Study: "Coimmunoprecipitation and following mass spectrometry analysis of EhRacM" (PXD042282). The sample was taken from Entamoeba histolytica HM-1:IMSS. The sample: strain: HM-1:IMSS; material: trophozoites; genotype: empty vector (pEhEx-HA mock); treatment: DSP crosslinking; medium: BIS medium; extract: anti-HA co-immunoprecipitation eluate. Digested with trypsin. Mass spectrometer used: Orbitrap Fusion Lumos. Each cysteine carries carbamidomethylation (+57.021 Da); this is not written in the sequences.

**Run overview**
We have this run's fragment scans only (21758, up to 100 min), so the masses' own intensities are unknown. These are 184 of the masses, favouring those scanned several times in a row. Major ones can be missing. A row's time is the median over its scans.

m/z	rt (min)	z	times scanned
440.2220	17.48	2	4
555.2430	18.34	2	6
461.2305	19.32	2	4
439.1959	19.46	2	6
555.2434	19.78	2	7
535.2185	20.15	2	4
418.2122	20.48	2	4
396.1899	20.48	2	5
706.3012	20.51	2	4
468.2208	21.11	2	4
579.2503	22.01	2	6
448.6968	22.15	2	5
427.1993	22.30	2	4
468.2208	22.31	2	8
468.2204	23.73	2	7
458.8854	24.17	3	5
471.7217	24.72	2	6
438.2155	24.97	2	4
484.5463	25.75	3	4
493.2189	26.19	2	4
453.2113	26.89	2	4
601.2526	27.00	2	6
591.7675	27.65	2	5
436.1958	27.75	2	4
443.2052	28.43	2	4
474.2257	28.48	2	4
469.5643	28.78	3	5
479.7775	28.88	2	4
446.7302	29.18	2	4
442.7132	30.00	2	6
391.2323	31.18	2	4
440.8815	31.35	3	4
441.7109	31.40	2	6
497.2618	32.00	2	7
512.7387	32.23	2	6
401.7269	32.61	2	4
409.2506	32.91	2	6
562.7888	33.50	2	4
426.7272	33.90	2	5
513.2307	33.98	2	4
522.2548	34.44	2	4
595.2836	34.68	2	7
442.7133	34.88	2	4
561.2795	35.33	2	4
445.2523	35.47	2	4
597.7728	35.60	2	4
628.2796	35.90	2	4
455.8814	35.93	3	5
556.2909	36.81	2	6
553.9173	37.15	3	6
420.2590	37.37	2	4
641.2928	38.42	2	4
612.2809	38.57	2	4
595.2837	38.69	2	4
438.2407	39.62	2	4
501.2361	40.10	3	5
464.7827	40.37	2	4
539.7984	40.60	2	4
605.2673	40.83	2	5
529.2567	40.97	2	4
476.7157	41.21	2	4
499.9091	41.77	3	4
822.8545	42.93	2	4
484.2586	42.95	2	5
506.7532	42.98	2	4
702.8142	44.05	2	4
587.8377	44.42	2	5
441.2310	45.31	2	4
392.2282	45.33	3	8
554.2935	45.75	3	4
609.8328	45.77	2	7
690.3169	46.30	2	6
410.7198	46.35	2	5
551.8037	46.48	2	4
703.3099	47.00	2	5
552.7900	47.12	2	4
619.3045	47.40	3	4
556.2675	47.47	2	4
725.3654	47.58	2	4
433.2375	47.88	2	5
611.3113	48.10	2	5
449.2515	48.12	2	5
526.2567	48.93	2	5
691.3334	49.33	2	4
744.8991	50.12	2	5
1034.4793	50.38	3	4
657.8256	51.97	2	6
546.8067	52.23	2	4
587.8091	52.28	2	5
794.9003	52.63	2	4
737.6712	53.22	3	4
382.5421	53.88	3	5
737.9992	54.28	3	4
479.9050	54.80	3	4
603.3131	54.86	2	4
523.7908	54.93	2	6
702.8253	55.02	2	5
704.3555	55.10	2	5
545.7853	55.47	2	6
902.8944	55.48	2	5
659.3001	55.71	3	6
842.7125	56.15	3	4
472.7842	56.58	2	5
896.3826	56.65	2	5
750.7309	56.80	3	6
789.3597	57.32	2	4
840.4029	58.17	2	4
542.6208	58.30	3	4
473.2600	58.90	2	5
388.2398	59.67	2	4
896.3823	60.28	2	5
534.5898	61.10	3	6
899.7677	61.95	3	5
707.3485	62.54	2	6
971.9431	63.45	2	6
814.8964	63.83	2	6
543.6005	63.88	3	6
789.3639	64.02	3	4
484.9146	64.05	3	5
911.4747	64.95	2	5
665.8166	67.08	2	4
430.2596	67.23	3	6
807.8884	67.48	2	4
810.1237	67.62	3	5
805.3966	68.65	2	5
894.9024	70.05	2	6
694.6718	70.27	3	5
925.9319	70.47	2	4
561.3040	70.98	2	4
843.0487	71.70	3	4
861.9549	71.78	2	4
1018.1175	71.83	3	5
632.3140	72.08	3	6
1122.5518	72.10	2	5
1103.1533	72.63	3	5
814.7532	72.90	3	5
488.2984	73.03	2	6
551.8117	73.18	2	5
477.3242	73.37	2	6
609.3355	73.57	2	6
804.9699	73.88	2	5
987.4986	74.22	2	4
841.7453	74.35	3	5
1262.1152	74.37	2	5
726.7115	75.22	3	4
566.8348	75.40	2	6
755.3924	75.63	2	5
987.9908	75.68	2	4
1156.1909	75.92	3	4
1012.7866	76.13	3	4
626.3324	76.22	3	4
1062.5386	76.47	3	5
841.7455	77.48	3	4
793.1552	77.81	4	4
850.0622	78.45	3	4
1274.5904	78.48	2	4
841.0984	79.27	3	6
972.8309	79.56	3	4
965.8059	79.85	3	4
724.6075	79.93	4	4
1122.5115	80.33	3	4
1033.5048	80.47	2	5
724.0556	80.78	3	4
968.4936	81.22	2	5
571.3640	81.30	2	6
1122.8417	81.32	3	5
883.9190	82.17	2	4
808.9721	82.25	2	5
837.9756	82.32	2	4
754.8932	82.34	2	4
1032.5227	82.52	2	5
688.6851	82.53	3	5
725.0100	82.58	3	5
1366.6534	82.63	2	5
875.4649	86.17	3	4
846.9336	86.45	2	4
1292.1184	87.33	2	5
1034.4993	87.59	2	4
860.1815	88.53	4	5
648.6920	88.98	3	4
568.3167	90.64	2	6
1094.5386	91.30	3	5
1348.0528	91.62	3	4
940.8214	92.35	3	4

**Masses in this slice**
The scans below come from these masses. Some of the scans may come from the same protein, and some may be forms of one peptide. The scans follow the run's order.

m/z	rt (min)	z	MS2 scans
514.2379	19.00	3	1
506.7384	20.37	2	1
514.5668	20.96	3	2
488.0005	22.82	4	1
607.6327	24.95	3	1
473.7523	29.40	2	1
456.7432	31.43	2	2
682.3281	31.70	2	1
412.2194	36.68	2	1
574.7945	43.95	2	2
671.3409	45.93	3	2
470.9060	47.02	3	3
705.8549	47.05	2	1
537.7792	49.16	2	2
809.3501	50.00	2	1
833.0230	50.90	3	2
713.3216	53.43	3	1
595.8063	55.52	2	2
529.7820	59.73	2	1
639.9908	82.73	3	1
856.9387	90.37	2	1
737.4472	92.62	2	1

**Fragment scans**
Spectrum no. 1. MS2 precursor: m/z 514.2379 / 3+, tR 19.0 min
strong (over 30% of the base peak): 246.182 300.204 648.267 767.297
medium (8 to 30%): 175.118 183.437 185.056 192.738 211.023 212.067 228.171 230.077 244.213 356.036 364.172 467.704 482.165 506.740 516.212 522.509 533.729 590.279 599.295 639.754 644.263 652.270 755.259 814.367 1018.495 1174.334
Possible sequences:
1) DNNGKDLGHGGDDVK: 0.99
From: Actin binding protein, putative (EHI_104390, C4LZ50)
Peak assignments:
m/z 246.182: y2
m/z 590.279: y6
m/z 364.172: y7++
m/z 506.740: y10++
m/z 599.295: y12++
m/z 230.077: b2
m/z 644.263: b6
m/z 814.367: b8
m/z 648.267: b13++
m/z 228.171: y2-H2O
m/z 212.067: b2-H2O
m/z 467.704: b9-NH3++
m/z 639.754: b13-NH3++

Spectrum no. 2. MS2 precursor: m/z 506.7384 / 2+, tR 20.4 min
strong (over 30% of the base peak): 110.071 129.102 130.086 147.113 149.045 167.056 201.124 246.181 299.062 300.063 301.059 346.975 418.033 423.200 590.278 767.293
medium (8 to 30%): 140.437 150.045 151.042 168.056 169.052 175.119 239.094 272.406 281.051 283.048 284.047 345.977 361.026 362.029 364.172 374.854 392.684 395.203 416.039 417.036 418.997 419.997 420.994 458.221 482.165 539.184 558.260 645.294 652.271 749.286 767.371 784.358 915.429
Relative to scan 1, the neutral mass is about 528.23 Da lighter. Recurring here: that scan's y2, y6 and y7++.
Possible sequences:
1) DLGHGGDDVK: 0.99
From: Actin binding protein, putative (EHI_104390, C4LZ50)
Peak assignments:
m/z 147.113: y1
m/z 246.181: y2
m/z 590.278: y6
m/z 364.172: y7++
m/z 784.358: y8
m/z 392.684: y8++
m/z 423.200: b4
m/z 652.271: b7
m/z 767.293: b8
m/z 129.102: y1-H2O
m/z 130.086: y1-NH3
m/z 458.221: y4-H2O
m/z 749.286: b8-H2O
m/z 201.124: a2
m/z 395.203: a4
m/z 110.071: H immonium

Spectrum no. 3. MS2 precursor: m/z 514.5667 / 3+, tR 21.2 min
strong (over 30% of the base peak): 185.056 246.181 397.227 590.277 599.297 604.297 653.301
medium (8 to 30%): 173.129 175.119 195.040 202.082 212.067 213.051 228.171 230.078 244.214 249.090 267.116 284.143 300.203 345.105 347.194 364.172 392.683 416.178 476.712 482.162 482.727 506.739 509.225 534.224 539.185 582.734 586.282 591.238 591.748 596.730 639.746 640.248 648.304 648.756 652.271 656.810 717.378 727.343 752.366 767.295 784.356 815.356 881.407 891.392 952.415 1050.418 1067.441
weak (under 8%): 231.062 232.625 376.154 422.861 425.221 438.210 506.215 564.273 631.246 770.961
Compared with scan 1, the neutral mass is about 0.99 Da heavier. The peaks in common include that scan's b2, y2, y6, y7++, y10++ and y12++. Moved by the same mass, divided by the ion's charge: scan 1's b8 to 815.356, b13++ to 648.756.
Possible sequences:
1) DNN[Deamidated]GKDLGHGGDDVK: 0.99
From: Actin binding protein, putative (EHI_104390, C4LZ50)
Peak assignments:
m/z 246.181: y2
m/z 590.277: y6
m/z 727.343: y7
m/z 364.172: y7++
m/z 784.356: y8
m/z 392.683: y8++
m/z 506.739: y10++
m/z 599.297: y12++
m/z 656.810: y13++
m/z 438.210: y13+++
m/z 230.078: b2
m/z 345.105: b3
m/z 815.356: b8
m/z 952.415: b9
m/z 476.712: b9++
m/z 591.238: b12++
m/z 648.756: b13++
m/z 228.171: y2-H2O
m/z 648.304: y13-NH3++
m/z 212.067: b2-H2O
m/z 213.051: b2-NH3
m/z 582.734: b12-NH3++
m/z 639.746: b13-H2O++
m/z 640.248: b13-NH3++
m/z 202.082: a2
m/z 231.062: internal-DD
m/z 416.178: internal-N[Deamidated]GKD

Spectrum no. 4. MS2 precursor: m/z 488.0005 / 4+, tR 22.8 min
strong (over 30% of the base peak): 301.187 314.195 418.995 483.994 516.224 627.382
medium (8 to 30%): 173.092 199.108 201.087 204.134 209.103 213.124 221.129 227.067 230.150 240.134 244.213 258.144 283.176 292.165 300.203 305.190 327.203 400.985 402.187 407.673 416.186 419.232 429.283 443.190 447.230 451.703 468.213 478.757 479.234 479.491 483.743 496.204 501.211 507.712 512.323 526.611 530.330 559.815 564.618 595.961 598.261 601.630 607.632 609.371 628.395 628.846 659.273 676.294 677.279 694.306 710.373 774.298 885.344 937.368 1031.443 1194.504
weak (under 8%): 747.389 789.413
Possible sequences:
1) KEDGTYHAEYKPTKPGK: 0.99
From: Actin binding protein, putative (EHI_104390, C4LZ50)
Peak assignments:
m/z 204.134: y2
m/z 301.187: y3
m/z 429.283: y4
m/z 530.330: y5
m/z 627.382: y6
m/z 314.195: y6++
m/z 559.815: y10++
m/z 419.232: y11+++
m/z 564.618: y15+++
m/z 607.632: y16+++
m/z 258.144: b2
m/z 694.306: b6
m/z 416.186: b7++
m/z 451.703: b8++
m/z 1031.443: b9
m/z 516.224: b9++
m/z 1194.504: b10
m/z 601.630: b16+++
m/z 283.176: y3-H2O
m/z 512.323: y5-H2O
m/z 609.371: y6-H2O
m/z 305.190: y6-H2O++
m/z 240.134: b2-H2O
m/z 676.294: b6-H2O
m/z 677.279: b6-NH3
m/z 407.673: b7-NH3++
m/z 443.190: b8-NH3++
m/z 507.712: b9-NH3++
m/z 230.150: a2
m/z 483.743: p-NH3++++
m/z 173.092: internal-AE-CO
m/z 199.108: internal-PT
m/z 201.087: internal-AE
m/z 209.103: internal-HA
m/z 292.165: internal-YK
m/z 327.203: internal-KPT
m/z 501.211: internal-YHAE
m/z 483.994: p-NH3++++ iso1

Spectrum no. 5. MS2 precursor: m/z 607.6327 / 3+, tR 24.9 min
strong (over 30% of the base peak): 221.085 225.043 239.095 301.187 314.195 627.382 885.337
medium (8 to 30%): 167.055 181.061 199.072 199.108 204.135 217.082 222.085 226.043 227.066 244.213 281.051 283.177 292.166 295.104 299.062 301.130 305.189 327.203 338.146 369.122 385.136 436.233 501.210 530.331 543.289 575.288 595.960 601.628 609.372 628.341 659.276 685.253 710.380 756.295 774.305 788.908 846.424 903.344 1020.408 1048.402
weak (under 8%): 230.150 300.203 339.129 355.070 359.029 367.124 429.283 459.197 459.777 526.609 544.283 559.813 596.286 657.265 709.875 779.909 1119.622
Against scan 4, this peptide measures about 128.10 Da lighter. Recurring here: scan 4's y2, y3, y4, y5, y6, y6++ and y10++. Shifted by that mass: scan 4's b9 to 903.344 (b8 here).
Possible sequences:
1) EDGTYHAEYKPTKPGK: 0.99
From: Actin binding protein, putative (EHI_104390, C4LZ50)
Peak assignments:
m/z 204.135: y2
m/z 301.187: y3
m/z 429.283: y4
m/z 530.331: y5
m/z 627.382: y6
m/z 314.195: y6++
m/z 459.777: y8++
m/z 559.813: y10++
m/z 628.341: y11++
m/z 709.875: y12++
m/z 788.908: y14++
m/z 846.424: y15++
m/z 774.305: b7
m/z 903.344: b8
m/z 283.177: y3-H2O
m/z 609.372: y6-H2O
m/z 305.189: y6-H2O++
m/z 779.909: y14-H2O++
m/z 227.066: b2-H2O
m/z 385.136: b4-H2O
m/z 685.253: b6-H2O
m/z 756.295: b7-H2O
m/z 885.337: b8-H2O
m/z 1048.402: b9-H2O
m/z 217.082: a2
m/z 601.628: p-H2O+++
m/z 199.108: internal-PT
m/z 230.150: internal-TK
m/z 292.166: internal-YK
m/z 301.130: internal-YH
m/z 327.203: internal-KPT
m/z 338.146: internal-HAE
m/z 459.197: internal-GTYH
m/z 501.210: internal-YHAE
m/z 710.380: y12++ iso1

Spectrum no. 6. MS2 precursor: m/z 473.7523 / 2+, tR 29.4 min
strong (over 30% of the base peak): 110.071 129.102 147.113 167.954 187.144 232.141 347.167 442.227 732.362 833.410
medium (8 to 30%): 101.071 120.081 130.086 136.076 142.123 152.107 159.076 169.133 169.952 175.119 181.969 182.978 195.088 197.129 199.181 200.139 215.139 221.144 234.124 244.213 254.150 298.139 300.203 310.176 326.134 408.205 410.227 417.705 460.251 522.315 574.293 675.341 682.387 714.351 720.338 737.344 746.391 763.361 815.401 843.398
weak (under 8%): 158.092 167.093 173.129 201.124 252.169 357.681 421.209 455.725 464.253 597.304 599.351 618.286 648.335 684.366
Possible sequences:
1) ITGKDNNGK: 0.85
From: Actin binding protein, putative (EHI_104390, C4LZ50)
Peak assignments:
m/z 147.113: y1
m/z 675.341: y6
m/z 732.362: y7
m/z 833.410: y8
m/z 215.139: b2
m/z 129.102: y1-H2O
m/z 130.086: y1-NH3
m/z 714.351: y7-H2O
m/z 357.681: y7-H2O++
m/z 815.401: y8-H2O
m/z 408.205: y8-H2O++
m/z 197.129: b2-H2O
m/z 254.150: b3-H2O
m/z 187.144: a2

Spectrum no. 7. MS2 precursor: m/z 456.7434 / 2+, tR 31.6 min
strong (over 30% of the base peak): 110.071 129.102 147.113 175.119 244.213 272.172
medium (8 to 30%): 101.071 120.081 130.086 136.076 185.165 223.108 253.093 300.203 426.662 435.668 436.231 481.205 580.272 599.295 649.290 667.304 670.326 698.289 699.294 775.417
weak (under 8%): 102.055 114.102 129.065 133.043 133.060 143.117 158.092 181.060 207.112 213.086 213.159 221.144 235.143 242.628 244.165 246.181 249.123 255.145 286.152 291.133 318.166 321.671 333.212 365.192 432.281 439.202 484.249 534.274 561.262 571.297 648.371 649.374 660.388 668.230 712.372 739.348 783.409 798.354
Possible sequences:
1) HDLDVSVK: 0.99
From: Actin binding protein, putative (EHI_104390, C4LZ50)
Peak assignments:
m/z 147.113: y1
m/z 246.181: y2
m/z 333.212: y3
m/z 432.281: y4
m/z 660.388: y6
m/z 775.417: y7
m/z 253.093: b2
m/z 481.205: b4
m/z 580.272: b5
m/z 667.304: b6
m/z 129.102: y1-H2O
m/z 130.086: y1-NH3
m/z 649.290: b6-H2O
m/z 110.071: H immonium
Likely co-fragmented peptide: GGIHAYASQPDPR [z=3] - y1 175.119, y2 272.172, b4 365.192, b5 436.231, y4 484.249, b6 599.295, b7 670.326

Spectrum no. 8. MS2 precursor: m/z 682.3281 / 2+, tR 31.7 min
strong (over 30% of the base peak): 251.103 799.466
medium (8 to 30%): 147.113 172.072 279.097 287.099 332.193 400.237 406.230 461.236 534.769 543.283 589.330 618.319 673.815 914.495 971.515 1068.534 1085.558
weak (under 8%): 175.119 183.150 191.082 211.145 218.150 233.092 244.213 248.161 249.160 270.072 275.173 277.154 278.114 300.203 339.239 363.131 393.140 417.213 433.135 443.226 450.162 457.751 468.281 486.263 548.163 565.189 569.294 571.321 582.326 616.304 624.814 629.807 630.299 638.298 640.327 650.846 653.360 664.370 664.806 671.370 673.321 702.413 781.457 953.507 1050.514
Possible sequences:
1) DYNGDPIKEGGAK: 0.99
From: Actin binding protein, putative (EHI_104390, C4LZ50)
Peak assignments:
m/z 147.113: y1
m/z 218.150: y2
m/z 275.173: y3
m/z 332.193: y4
m/z 461.236: y5
m/z 589.330: y6
m/z 702.413: y7
m/z 799.466: y8
m/z 400.237: y8++
m/z 914.495: y9
m/z 457.751: y9++
m/z 971.515: y10
m/z 486.263: y10++
m/z 1085.558: y11
m/z 543.283: y11++
m/z 624.814: y12++
m/z 279.097: b2
m/z 393.140: b3
m/z 450.162: b4
m/z 565.189: b5
m/z 443.226: y5-H2O
m/z 571.321: y6-H2O
m/z 781.457: y8-H2O
m/z 953.507: y10-H2O
m/z 1068.534: y11-NH3
m/z 534.769: y11-NH3++
m/z 616.304: y12-NH3++
m/z 433.135: b4-NH3
m/z 548.163: b5-NH3
m/z 251.103: a2
m/z 673.321: p-H2O++
m/z 673.815: p-NH3++
m/z 172.072: internal-NG
m/z 183.150: internal-PI-CO
m/z 211.145: internal-PI
m/z 278.114: internal-YN
m/z 287.099: internal-NGD
m/z 339.239: internal-PIK
m/z 468.281: internal-PIKE
m/z 582.326: internal-PIKEGG

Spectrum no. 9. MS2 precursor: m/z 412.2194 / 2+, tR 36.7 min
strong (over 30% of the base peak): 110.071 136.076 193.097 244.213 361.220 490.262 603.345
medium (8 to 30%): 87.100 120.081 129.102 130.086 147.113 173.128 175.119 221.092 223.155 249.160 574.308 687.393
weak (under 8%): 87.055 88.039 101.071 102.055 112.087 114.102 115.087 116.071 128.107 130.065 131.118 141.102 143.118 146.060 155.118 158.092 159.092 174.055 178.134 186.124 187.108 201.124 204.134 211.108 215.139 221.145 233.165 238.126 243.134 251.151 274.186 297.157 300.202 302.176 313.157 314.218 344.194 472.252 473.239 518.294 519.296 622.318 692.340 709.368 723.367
Possible sequences:
1) GYIESVR: 0.99
From: DNA-directed RNA polymerase subunit beta (EHI_186020, C4MAB3)
Peak assignments:
m/z 175.119: y1
m/z 274.186: y2
m/z 361.220: y3
m/z 490.262: y4
m/z 603.345: y5
m/z 302.176: y5++
m/z 221.092: b2
m/z 158.092: y1-NH3
m/z 344.194: y3-NH3
m/z 472.252: y4-H2O
m/z 473.239: y4-NH3
m/z 193.097: a2
m/z 187.108: internal-SV
m/z 215.139: internal-IE-CO
m/z 243.134: internal-IE
m/z 102.055: E immonium
m/z 112.087: R-NH3 immonium
m/z 136.076: Y immonium

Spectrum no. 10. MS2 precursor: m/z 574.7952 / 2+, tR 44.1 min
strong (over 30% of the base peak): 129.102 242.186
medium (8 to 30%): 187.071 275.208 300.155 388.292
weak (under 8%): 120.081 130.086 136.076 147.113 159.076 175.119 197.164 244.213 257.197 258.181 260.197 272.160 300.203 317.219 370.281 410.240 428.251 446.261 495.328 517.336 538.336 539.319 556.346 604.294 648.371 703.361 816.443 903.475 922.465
Possible sequences:
1) GSTSLVDGDGLK: 0.90
From: Actin binding protein, putative (EHI_104390, C4LZ50)
Peak assignments:
m/z 147.113: y1
m/z 260.197: y2
m/z 317.219: y3
m/z 604.294: y6
m/z 703.361: y7
m/z 816.443: y8
m/z 903.475: y9
m/z 129.102: y1-H2O
m/z 130.086: y1-NH3
m/z 242.186: y2-H2O

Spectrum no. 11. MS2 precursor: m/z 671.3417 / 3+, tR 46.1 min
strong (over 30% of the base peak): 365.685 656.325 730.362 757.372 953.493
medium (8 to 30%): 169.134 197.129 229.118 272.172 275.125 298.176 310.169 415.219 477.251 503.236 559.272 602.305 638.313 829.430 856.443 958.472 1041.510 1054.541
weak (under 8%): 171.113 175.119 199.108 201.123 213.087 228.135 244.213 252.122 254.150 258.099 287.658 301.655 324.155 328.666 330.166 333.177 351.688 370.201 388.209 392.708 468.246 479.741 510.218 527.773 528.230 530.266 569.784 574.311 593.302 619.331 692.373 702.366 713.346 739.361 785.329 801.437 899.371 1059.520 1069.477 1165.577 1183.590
Possible sequences:
1) HHIDVQVETPVTPPEGEK: 0.99
From: Actin binding protein, putative (EHI_104390, C4LZ50)
Peak assignments:
m/z 333.177: y3
m/z 559.272: y5
m/z 656.325: y6
m/z 328.666: y6++
m/z 757.372: y7
m/z 856.443: y8
m/z 953.493: y9
m/z 477.251: y9++
m/z 1054.541: y10
m/z 527.773: y10++
m/z 1183.590: y11
m/z 275.125: b2
m/z 388.209: b3
m/z 503.236: b4
m/z 252.122: b4++
m/z 602.305: b5
m/z 301.655: b5++
m/z 730.362: b6
m/z 365.685: b6++
m/z 829.430: b7
m/z 415.219: b7++
m/z 958.472: b8
m/z 479.741: b8++
m/z 1059.520: b9
m/z 530.266: b9++
m/z 638.313: y6-H2O
m/z 739.361: y7-H2O
m/z 468.246: y9-H2O++
m/z 1165.577: y11-H2O
m/z 370.201: b3-H2O
m/z 1041.510: b9-H2O
m/z 569.784: b10-H2O++
m/z 574.311: a5
m/z 702.366: a6
m/z 801.437: a7
m/z 169.134: internal-PV-CO
m/z 171.113: internal-TP-CO
m/z 197.129: internal-PV
m/z 199.108: internal-TP
m/z 201.123: internal-VT
m/z 228.135: internal-VQ
m/z 229.118: internal-ID
m/z 298.176: internal-TPV
m/z 324.155: internal-PPE
m/z 330.166: internal-VET
m/z 510.218: internal-PPEGE

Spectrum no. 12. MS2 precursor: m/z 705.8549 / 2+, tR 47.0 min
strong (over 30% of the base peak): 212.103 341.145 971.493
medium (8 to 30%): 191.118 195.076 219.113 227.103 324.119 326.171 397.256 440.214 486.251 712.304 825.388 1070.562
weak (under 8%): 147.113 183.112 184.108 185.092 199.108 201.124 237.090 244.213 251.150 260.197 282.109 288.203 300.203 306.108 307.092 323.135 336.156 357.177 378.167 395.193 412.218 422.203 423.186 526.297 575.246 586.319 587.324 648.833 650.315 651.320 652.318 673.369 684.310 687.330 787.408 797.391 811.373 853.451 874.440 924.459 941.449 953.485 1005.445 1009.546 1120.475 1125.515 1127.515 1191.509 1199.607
Possible sequences:
1) NPEVPSNFEHIK: 0.99
From: Actin binding protein, putative (EHI_104390, C4LZ50)
Peak assignments:
m/z 147.113: y1
m/z 260.197: y2
m/z 397.256: y3
m/z 526.297: y4
m/z 673.369: y5
m/z 787.408: y6
m/z 874.440: y7
m/z 971.493: y8
m/z 486.251: y8++
m/z 1070.562: y9
m/z 1199.607: y10
m/z 648.833: y11++
m/z 212.103: b2
m/z 341.145: b3
m/z 440.214: b4
m/z 953.485: y8-H2O
m/z 195.076: b2-NH3
m/z 323.135: b3-H2O
m/z 324.119: b3-NH3
m/z 422.203: b4-H2O
m/z 423.186: b4-NH3
m/z 184.108: a2
m/z 412.218: a4
m/z 185.092: internal-PS
m/z 199.108: internal-PE-CO
m/z 227.103: internal-PE
m/z 251.150: internal-HI
m/z 326.171: internal-PEV
m/z 575.246: internal-PSNFE
m/z 712.304: internal-PSNFEH

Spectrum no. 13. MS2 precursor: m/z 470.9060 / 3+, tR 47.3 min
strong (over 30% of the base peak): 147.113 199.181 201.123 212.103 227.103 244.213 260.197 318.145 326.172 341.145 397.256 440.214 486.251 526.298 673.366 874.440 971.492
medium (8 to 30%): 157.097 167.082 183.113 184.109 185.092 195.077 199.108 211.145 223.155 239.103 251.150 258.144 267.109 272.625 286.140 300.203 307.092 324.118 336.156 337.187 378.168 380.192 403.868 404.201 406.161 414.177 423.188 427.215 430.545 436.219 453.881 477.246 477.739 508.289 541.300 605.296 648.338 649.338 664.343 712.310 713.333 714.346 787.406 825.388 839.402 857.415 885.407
The same neutral mass as scan 12, in a different charge state and at about the same time. The peaks in common include scan 12's y2, y3, y4, y5, y6, y7, y8 and y8++.
Possible sequences:
1) NPEVPSNFEHIK: 0.99
From: Actin binding protein, putative (EHI_104390, C4LZ50)
Peak assignments:
m/z 147.113: y1
m/z 260.197: y2
m/z 397.256: y3
m/z 526.298: y4
m/z 673.366: y5
m/z 337.187: y5++
m/z 787.406: y6
m/z 874.440: y7
m/z 971.492: y8
m/z 486.251: y8++
m/z 212.103: b2
m/z 341.145: b3
m/z 440.214: b4
m/z 885.407: b8
m/z 508.289: y4-H2O
m/z 857.415: y7-NH3
m/z 477.246: y8-H2O++
m/z 477.739: y8-NH3++
m/z 195.077: b2-NH3
m/z 324.118: b3-NH3
m/z 423.188: b4-NH3
m/z 184.109: a2
m/z 157.097: internal-PS-CO
m/z 167.082: internal-PS-H2O
m/z 185.092: internal-PS
m/z 199.108: internal-PE-CO
m/z 223.155: internal-HI-CO
m/z 227.103: internal-PE
m/z 251.150: internal-HI
m/z 267.109: internal-EH
m/z 326.172: internal-PEV
m/z 380.192: internal-EHI
m/z 414.177: internal-FEH
m/z 712.310: internal-PSNFEH

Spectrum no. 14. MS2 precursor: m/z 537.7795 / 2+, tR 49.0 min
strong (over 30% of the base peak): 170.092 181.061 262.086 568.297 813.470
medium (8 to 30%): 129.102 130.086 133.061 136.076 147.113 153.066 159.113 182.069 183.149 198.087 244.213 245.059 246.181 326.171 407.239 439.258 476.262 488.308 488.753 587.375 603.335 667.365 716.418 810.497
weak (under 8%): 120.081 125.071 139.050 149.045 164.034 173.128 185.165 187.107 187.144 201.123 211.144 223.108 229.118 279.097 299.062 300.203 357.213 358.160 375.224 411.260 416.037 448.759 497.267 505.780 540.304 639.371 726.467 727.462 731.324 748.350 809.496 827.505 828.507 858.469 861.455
Possible sequences:
1) NM[Oxidation]PIDLEVK: 0.99
From: Actin binding protein, putative (EHI_104390, C4LZ50)
Peak assignments:
m/z 147.113: y1
m/z 246.181: y2
m/z 375.224: y3
m/z 488.308: y4
m/z 603.335: y5
m/z 716.418: y6
m/z 813.470: y7
m/z 407.239: y7++
m/z 262.086: b2
m/z 129.102: y1-H2O
m/z 130.086: y1-NH3
m/z 357.213: y3-H2O
m/z 198.087: b2-CH4SO
m/z 245.059: b2-NH3
m/z 505.780: p-CH4SO++
m/z 326.171: internal-PID
m/z 358.160: internal-DLE
m/z 439.258: internal-PIDL
m/z 568.297: internal-PIDLE
m/z 667.365: internal-PIDLEV

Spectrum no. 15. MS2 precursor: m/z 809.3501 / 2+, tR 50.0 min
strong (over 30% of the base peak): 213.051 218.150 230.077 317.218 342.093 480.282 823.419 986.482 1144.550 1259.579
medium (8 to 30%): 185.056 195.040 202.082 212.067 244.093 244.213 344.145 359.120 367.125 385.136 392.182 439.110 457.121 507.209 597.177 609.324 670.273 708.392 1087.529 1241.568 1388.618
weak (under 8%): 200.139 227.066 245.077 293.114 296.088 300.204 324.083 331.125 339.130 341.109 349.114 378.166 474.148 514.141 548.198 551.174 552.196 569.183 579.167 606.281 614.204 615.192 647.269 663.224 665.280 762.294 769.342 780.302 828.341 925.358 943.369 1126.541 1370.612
Possible sequences:
1) DNEDGTYDVEYVAK: 0.99
From: Actin binding protein, putative (EHI_104390, C4LZ50)
Peak assignments:
m/z 218.150: y2
m/z 317.218: y3
m/z 480.282: y4
m/z 609.324: y5
m/z 708.392: y6
m/z 823.419: y7
m/z 986.482: y8
m/z 1087.529: y9
m/z 1144.550: y10
m/z 1259.579: y11
m/z 1388.618: y12
m/z 230.077: b2
m/z 359.120: b3
m/z 474.148: b4
m/z 200.139: y2-H2O
m/z 1126.541: y10-H2O
m/z 1241.568: y11-H2O
m/z 1370.612: y12-H2O
m/z 212.067: b2-H2O
m/z 213.051: b2-NH3
m/z 341.109: b3-H2O
m/z 342.093: b3-NH3
m/z 457.121: b4-NH3
m/z 514.141: b5-NH3
m/z 614.204: b6-H2O
m/z 615.192: b6-NH3
m/z 202.082: a2
m/z 331.125: a3
m/z 227.066: internal-ED-H2O
m/z 244.093: internal-NE
m/z 245.077: internal-ED
m/z 293.114: internal-EY
m/z 344.145: internal-DVE
m/z 378.166: internal-YDV
m/z 392.182: internal-VEY
m/z 507.209: internal-YDVE

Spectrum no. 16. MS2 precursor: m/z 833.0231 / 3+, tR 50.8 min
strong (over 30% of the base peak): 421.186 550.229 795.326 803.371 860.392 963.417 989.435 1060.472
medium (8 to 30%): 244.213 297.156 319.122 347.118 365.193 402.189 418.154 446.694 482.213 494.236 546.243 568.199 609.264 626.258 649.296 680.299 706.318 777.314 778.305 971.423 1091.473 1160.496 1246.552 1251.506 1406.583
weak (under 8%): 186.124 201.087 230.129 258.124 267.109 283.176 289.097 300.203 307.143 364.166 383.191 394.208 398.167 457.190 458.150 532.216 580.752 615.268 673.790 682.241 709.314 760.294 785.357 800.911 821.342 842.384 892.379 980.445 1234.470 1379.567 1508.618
Possible sequences:
1) LNHEDADPAQCWAEGPGVEGGCK: 0.99
From: Actin binding protein, putative (EHI_104390, C4LZ50)
Peak assignments:
m/z 307.143: y2
m/z 364.166: y3
m/z 421.186: y4
m/z 550.229: y5
m/z 649.296: y6
m/z 706.318: y7
m/z 803.371: y8
m/z 402.189: y8++
m/z 860.392: y9
m/z 989.435: y10
m/z 1060.472: y11
m/z 1246.552: y12
m/z 1406.583: y13
m/z 365.193: b3
m/z 494.236: b4
m/z 609.264: b5
m/z 680.299: b6
m/z 795.326: b7
m/z 398.167: b7++
m/z 892.379: b8
m/z 446.694: b8++
m/z 963.417: b9
m/z 482.213: b9++
m/z 1091.473: b10
m/z 546.243: b10++
m/z 1251.506: b11
m/z 626.258: b11++
m/z 1508.618: b13
m/z 532.216: y5-H2O
m/z 785.357: y8-H2O
m/z 842.384: y9-H2O
m/z 971.423: y10-H2O
m/z 615.268: y12-NH3++
m/z 777.314: b7-H2O
m/z 778.305: b7-NH3
m/z 1234.470: b11-NH3
m/z 201.087: internal-AE
m/z 230.129: internal-WA-CO
m/z 258.124: internal-WA
m/z 267.109: internal-HE
m/z 289.097: internal-QC
m/z 297.156: internal-PAQ
m/z 319.122: internal-CW-CO
m/z 347.118: internal-CW
m/z 383.191: internal-PGVE
m/z 418.154: internal-CWA
m/z 457.190: internal-PAQC

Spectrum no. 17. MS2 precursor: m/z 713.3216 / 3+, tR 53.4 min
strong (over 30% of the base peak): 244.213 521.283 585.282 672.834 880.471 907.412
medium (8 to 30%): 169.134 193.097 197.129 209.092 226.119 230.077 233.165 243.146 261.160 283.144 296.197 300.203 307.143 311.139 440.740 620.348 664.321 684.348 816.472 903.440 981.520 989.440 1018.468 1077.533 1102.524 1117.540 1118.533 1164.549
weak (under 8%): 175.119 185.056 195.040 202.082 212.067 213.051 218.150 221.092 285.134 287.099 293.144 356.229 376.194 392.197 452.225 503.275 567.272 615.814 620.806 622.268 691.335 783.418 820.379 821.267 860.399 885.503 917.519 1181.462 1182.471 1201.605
Possible sequences:
1) DNGDGTYDVGYTPVVPGM[Oxidation]HK: 0.90
From: Actin binding protein, putative (EHI_104390, C4LZ50)
Peak assignments:
m/z 585.282: y5
m/z 293.144: y5++
m/z 684.348: y6
m/z 783.418: y7
m/z 880.471: y8
m/z 440.740: y8++
m/z 981.520: y9
m/z 1201.605: y11
m/z 230.077: b2
m/z 287.099: b3
m/z 521.283: y5-CH4SO
m/z 620.348: y6-CH4SO
m/z 816.472: y8-CH4SO
m/z 917.519: y9-CH4SO
m/z 860.399: y16-NH3++
m/z 212.067: b2-H2O
m/z 213.051: b2-NH3
m/z 821.267: b8-NH3
m/z 202.082: a2
m/z 296.197: internal-PVV
Likely co-fragmented peptide: IFSGISEEVNSSR [z=2] - y1 175.119, b2 261.160, y6 691.335, y7 820.379, y8 907.412, y11 1164.549

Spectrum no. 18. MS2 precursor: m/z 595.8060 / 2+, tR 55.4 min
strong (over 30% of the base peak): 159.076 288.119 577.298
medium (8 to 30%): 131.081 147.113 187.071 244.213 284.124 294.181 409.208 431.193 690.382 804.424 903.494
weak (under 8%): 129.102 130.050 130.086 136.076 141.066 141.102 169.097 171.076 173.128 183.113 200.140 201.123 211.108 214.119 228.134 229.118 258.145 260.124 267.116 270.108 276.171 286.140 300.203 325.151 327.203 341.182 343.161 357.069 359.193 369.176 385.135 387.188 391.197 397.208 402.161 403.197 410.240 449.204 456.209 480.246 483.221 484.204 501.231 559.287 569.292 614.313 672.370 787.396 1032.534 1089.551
Possible sequences:
1) TGEVNIPADFK: 0.99
From: Actin binding protein, putative (EHI_104390, C4LZ50)
Peak assignments:
m/z 147.113: y1
m/z 294.181: y2
m/z 409.208: y3
m/z 480.246: y4
m/z 577.298: y5
m/z 690.382: y6
m/z 804.424: y7
m/z 903.494: y8
m/z 1032.534: y9
m/z 1089.551: y10
m/z 159.076: b2
m/z 288.119: b3
m/z 387.188: b4
m/z 501.231: b5
m/z 614.313: b6
m/z 129.102: y1-H2O
m/z 130.086: y1-NH3
m/z 276.171: y2-H2O
m/z 391.197: y3-H2O
m/z 559.287: y5-H2O
m/z 672.370: y6-H2O
m/z 787.396: y7-NH3
m/z 141.066: b2-H2O
m/z 270.108: b3-H2O
m/z 369.176: b4-H2O
m/z 483.221: b5-H2O
m/z 484.204: b5-NH3
m/z 131.081: a2
m/z 260.124: a3
m/z 359.193: a4
m/z 141.102: internal-PA-CO
m/z 169.097: internal-PA
m/z 187.071: internal-GE
m/z 200.140: internal-NI-CO
m/z 201.123: internal-EV-CO
m/z 211.108: internal-EV-H2O
m/z 214.119: internal-VN
m/z 228.134: internal-NI
m/z 229.118: internal-EV
m/z 284.124: internal-PAD
m/z 286.140: internal-GEV
m/z 325.151: internal-EVN-H2O
m/z 327.203: internal-VNI
m/z 343.161: internal-EVN
m/z 397.208: internal-IPAD
m/z 431.193: internal-PADF

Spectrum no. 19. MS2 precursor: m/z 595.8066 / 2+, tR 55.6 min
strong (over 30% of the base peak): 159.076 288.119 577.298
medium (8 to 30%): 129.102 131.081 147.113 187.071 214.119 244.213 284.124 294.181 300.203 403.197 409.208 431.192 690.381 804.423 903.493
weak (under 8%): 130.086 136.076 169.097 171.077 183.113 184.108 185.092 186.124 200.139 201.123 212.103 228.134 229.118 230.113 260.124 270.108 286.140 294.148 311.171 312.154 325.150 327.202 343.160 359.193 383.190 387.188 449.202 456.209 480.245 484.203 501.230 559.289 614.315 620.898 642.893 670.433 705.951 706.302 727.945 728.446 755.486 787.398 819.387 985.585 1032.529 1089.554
The same precursor as scan 18 and at about the same time. Shared peaks include that scan's y3, y4, y5, y6, y7, y8, y9 and y10.
Possible sequences:
1) TGEVNIPADFK: 0.99
From: Actin binding protein, putative (EHI_104390, C4LZ50)
Peak assignments:
m/z 147.113: y1
m/z 294.181: y2
m/z 409.208: y3
m/z 480.245: y4
m/z 577.298: y5
m/z 690.381: y6
m/z 804.423: y7
m/z 903.493: y8
m/z 1032.529: y9
m/z 1089.554: y10
m/z 159.076: b2
m/z 288.119: b3
m/z 387.188: b4
m/z 501.230: b5
m/z 614.315: b6
m/z 129.102: y1-H2O
m/z 130.086: y1-NH3
m/z 559.289: y5-H2O
m/z 787.398: y7-NH3
m/z 270.108: b3-H2O
m/z 484.203: b5-NH3
m/z 131.081: a2
m/z 260.124: a3
m/z 359.193: a4
m/z 169.097: internal-PA
m/z 186.124: internal-VN-CO
m/z 187.071: internal-GE
m/z 200.139: internal-NI-CO
m/z 201.123: internal-EV-CO
m/z 214.119: internal-VN
m/z 228.134: internal-NI
m/z 229.118: internal-EV
m/z 284.124: internal-PAD
m/z 286.140: internal-GEV
m/z 325.150: internal-EVN-H2O
m/z 327.202: internal-VNI
m/z 343.160: internal-EVN
m/z 431.192: internal-PADF

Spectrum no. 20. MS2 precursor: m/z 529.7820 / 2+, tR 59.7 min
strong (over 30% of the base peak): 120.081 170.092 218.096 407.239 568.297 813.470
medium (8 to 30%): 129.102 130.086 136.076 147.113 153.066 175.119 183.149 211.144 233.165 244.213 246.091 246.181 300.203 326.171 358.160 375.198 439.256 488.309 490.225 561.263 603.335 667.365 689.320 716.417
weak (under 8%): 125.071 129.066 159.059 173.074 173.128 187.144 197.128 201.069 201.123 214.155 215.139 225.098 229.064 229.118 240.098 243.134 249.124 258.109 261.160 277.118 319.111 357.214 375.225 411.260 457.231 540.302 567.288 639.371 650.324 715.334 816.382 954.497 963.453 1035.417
Relative to scan 14, the neutral mass is about 15.99 Da lighter. The peaks in common include scan 14's y1, y2, y3, y4, y5, y6, y7 and y7++. Moved by the same mass: scan 14's b2 to 246.091.
Possible sequences:
1) NMPIDLEVK: 0.99
From: Actin binding protein, putative (EHI_104390, C4LZ50)
Peak assignments:
m/z 147.113: y1
m/z 246.181: y2
m/z 375.225: y3
m/z 488.309: y4
m/z 603.335: y5
m/z 716.417: y6
m/z 813.470: y7
m/z 407.239: y7++
m/z 246.091: b2
m/z 129.102: y1-H2O
m/z 130.086: y1-NH3
m/z 357.214: y3-H2O
m/z 229.064: b2-NH3
m/z 218.096: a2
m/z 326.171: internal-PID
m/z 358.160: internal-DLE
m/z 439.256: internal-PIDL
m/z 457.231: internal-DLEV
m/z 568.297: internal-PIDLE
m/z 667.365: internal-PIDLEV

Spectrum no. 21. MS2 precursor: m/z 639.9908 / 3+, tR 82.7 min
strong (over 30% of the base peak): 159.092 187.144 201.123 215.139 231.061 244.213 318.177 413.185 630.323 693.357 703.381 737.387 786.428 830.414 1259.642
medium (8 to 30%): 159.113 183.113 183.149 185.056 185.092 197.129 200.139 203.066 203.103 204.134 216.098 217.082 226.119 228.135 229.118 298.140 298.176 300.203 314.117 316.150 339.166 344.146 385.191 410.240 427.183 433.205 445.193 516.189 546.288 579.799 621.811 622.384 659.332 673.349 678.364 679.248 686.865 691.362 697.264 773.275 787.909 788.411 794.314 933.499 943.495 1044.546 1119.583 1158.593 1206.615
Possible sequences:
1) DDITTLTNTLHFLDNGK: 0.99
From: DNA-directed RNA polymerase subunit beta (EHI_186020, C4MAB3)
Peak assignments:
m/z 204.134: y2
m/z 318.177: y3
m/z 433.205: y4
m/z 546.288: y5
m/z 693.357: y6
m/z 830.414: y7
m/z 943.495: y8
m/z 1044.546: y9
m/z 1158.593: y10
m/z 579.799: y10++
m/z 1259.642: y11
m/z 630.323: y11++
m/z 686.865: y12++
m/z 737.387: y13++
m/z 787.909: y14++
m/z 231.061: b2
m/z 344.146: b3
m/z 445.193: b4
m/z 621.811: y11-NH3++
m/z 427.183: b4-H2O
m/z 203.066: a2
m/z 316.150: a3
m/z 788.411: y14++ iso1

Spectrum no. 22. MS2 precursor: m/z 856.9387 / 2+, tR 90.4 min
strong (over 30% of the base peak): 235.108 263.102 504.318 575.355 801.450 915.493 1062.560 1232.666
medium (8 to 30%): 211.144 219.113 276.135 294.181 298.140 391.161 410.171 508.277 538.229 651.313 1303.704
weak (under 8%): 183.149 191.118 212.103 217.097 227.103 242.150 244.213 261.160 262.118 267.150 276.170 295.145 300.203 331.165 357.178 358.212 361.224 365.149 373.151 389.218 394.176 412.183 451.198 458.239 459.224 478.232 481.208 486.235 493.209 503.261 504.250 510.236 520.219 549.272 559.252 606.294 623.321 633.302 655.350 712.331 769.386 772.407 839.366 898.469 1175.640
Possible sequences:
1) DFFAGLFNPEAPIFK: 0.99
From: Sulfotransferase (EHI_031640, C4MBA2)
Peak assignments:
m/z 294.181: y2
m/z 504.318: y4
m/z 575.355: y5
m/z 801.450: y7
m/z 915.493: y8
m/z 1062.560: y9
m/z 1175.640: y10
m/z 1232.666: y11
m/z 1303.704: y12
m/z 263.102: b2
m/z 410.171: b3
m/z 481.208: b4
m/z 538.229: b5
m/z 651.313: b6
m/z 276.170: y2-H2O
m/z 898.469: y8-NH3
m/z 520.219: b5-H2O
m/z 633.302: b6-H2O
m/z 235.108: a2
m/z 510.236: a5
m/z 623.321: a6
m/z 183.149: internal-PI-CO
m/z 191.118: internal-FA-CO
m/z 211.144: internal-PI
m/z 212.103: internal-NP
m/z 219.113: internal-FA
m/z 227.103: internal-PE
m/z 242.150: internal-AGL
m/z 261.160: internal-LF
m/z 262.118: internal-FN
m/z 267.150: internal-FF-CO
m/z 276.135: internal-FAG
m/z 295.145: internal-FF
m/z 298.140: internal-PEA
m/z 358.212: internal-PIF
m/z 389.218: internal-FAGL
m/z 412.183: internal-NPEA
m/z 508.277: internal-PEAPI

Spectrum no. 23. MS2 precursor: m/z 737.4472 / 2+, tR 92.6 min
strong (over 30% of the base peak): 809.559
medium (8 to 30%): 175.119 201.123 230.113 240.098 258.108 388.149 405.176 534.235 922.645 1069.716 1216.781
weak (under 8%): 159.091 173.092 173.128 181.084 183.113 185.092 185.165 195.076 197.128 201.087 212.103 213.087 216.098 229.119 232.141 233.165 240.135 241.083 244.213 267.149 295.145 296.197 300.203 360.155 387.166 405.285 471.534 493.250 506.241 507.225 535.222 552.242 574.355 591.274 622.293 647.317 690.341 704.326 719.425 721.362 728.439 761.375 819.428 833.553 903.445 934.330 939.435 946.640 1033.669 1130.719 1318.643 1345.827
Possible sequences:
1) QEFFIPVVLLLR: 0.99
From: DNA-directed RNA polymerase subunit beta (EHI_186020, C4MAB3)
Peak assignments:
m/z 175.119: y1
m/z 809.559: y7
m/z 405.285: y7++
m/z 922.645: y8
m/z 1069.716: y9
m/z 1216.781: y10
m/z 1345.827: y11
m/z 258.108: b2
m/z 405.176: b3
m/z 552.242: b4
m/z 240.098: b2-H2O
m/z 241.083: b2-NH3
m/z 387.166: b3-H2O
m/z 388.149: b3-NH3
m/z 534.235: b4-H2O
m/z 535.222: b4-NH3
m/z 647.317: b5-H2O
m/z 230.113: a2
m/z 728.439: p-H2O++
m/z 197.128: internal-PV
m/z 267.149: internal-FF-CO
m/z 295.145: internal-FF
m/z 296.197: internal-PVV

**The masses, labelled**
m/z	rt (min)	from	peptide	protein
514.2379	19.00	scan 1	DNNGKDLGHGGDDVK	Actin binding protein, putative (C4LZ50)
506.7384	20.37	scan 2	DLGHGGDDVK	Actin binding protein, putative (C4LZ50)
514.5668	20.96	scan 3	DNN[Deamidated]GKDLGHGGDDVK	Actin binding protein, putative (C4LZ50)
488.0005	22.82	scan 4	KEDGTYHAEYKPTKPGK	Actin binding protein, putative (C4LZ50)
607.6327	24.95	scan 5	EDGTYHAEYKPTKPGK	Actin binding protein, putative (C4LZ50)
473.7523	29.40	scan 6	ITGKDNNGK	Actin binding protein, putative (C4LZ50)
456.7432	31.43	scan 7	HDLDVSVK	Actin binding protein, putative (C4LZ50)
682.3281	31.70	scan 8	DYNGDPIKEGGAK	Actin binding protein, putative (C4LZ50)
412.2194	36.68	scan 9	GYIESVR	DNA-directed RNA polymerase subunit beta (C4MAB3)
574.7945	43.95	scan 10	GSTSLVDGDGLK	Actin binding protein, putative (C4LZ50)
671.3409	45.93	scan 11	HHIDVQVETPVTPPEGEK	Actin binding protein, putative (C4LZ50)
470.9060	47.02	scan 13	NPEVPSNFEHIK	Actin binding protein, putative (C4LZ50)
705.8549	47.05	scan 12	NPEVPSNFEHIK	Actin binding protein, putative (C4LZ50)
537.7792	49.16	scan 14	NM[Oxidation]PIDLEVK	Actin binding protein, putative (C4LZ50)
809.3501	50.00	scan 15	DNEDGTYDVEYVAK	Actin binding protein, putative (C4LZ50)
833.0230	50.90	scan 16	LNHEDADPAQCWAEGPGVEGGCK	Actin binding protein, putative (C4LZ50)
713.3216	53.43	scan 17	DNGDGTYDVGYTPVVPGM[Oxidation]HK	Actin binding protein, putative (C4LZ50)
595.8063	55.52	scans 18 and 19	TGEVNIPADFK	Actin binding protein, putative (C4LZ50)
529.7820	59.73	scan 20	NMPIDLEVK	Actin binding protein, putative (C4LZ50)
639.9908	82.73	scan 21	DDITTLTNTLHFLDNGK	DNA-directed RNA polymerase subunit beta (C4MAB3)
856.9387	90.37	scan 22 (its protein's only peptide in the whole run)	DFFAGLFNPEAPIFK	Sulfotransferase (C4MBA2) (rests on one peptide)
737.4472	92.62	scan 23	QEFFIPVVLLLR	DNA-directed RNA polymerase subunit beta (C4MAB3)

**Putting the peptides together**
- Scans 1, 2, 3, 4, 5, 6, 7, 8, 10, 11, 12, 13, 14, 15, 16, 17, 18, 19 and 20: 15 peptides of Actin binding protein, putative (EHI_104390, C4LZ50). These scans cover residues 48-55, 63-104, 121-140, 223-236, 241-258, 271-302, 347-363, 372-383 and 427-439 of its 590 residues.
- Scans 9, 21 and 23: 3 peptides of DNA-directed RNA polymerase subunit beta (EHI_186020, C4MAB3). These scans cover residues 190-206, 216-227 and 822-828 of its 1106 residues.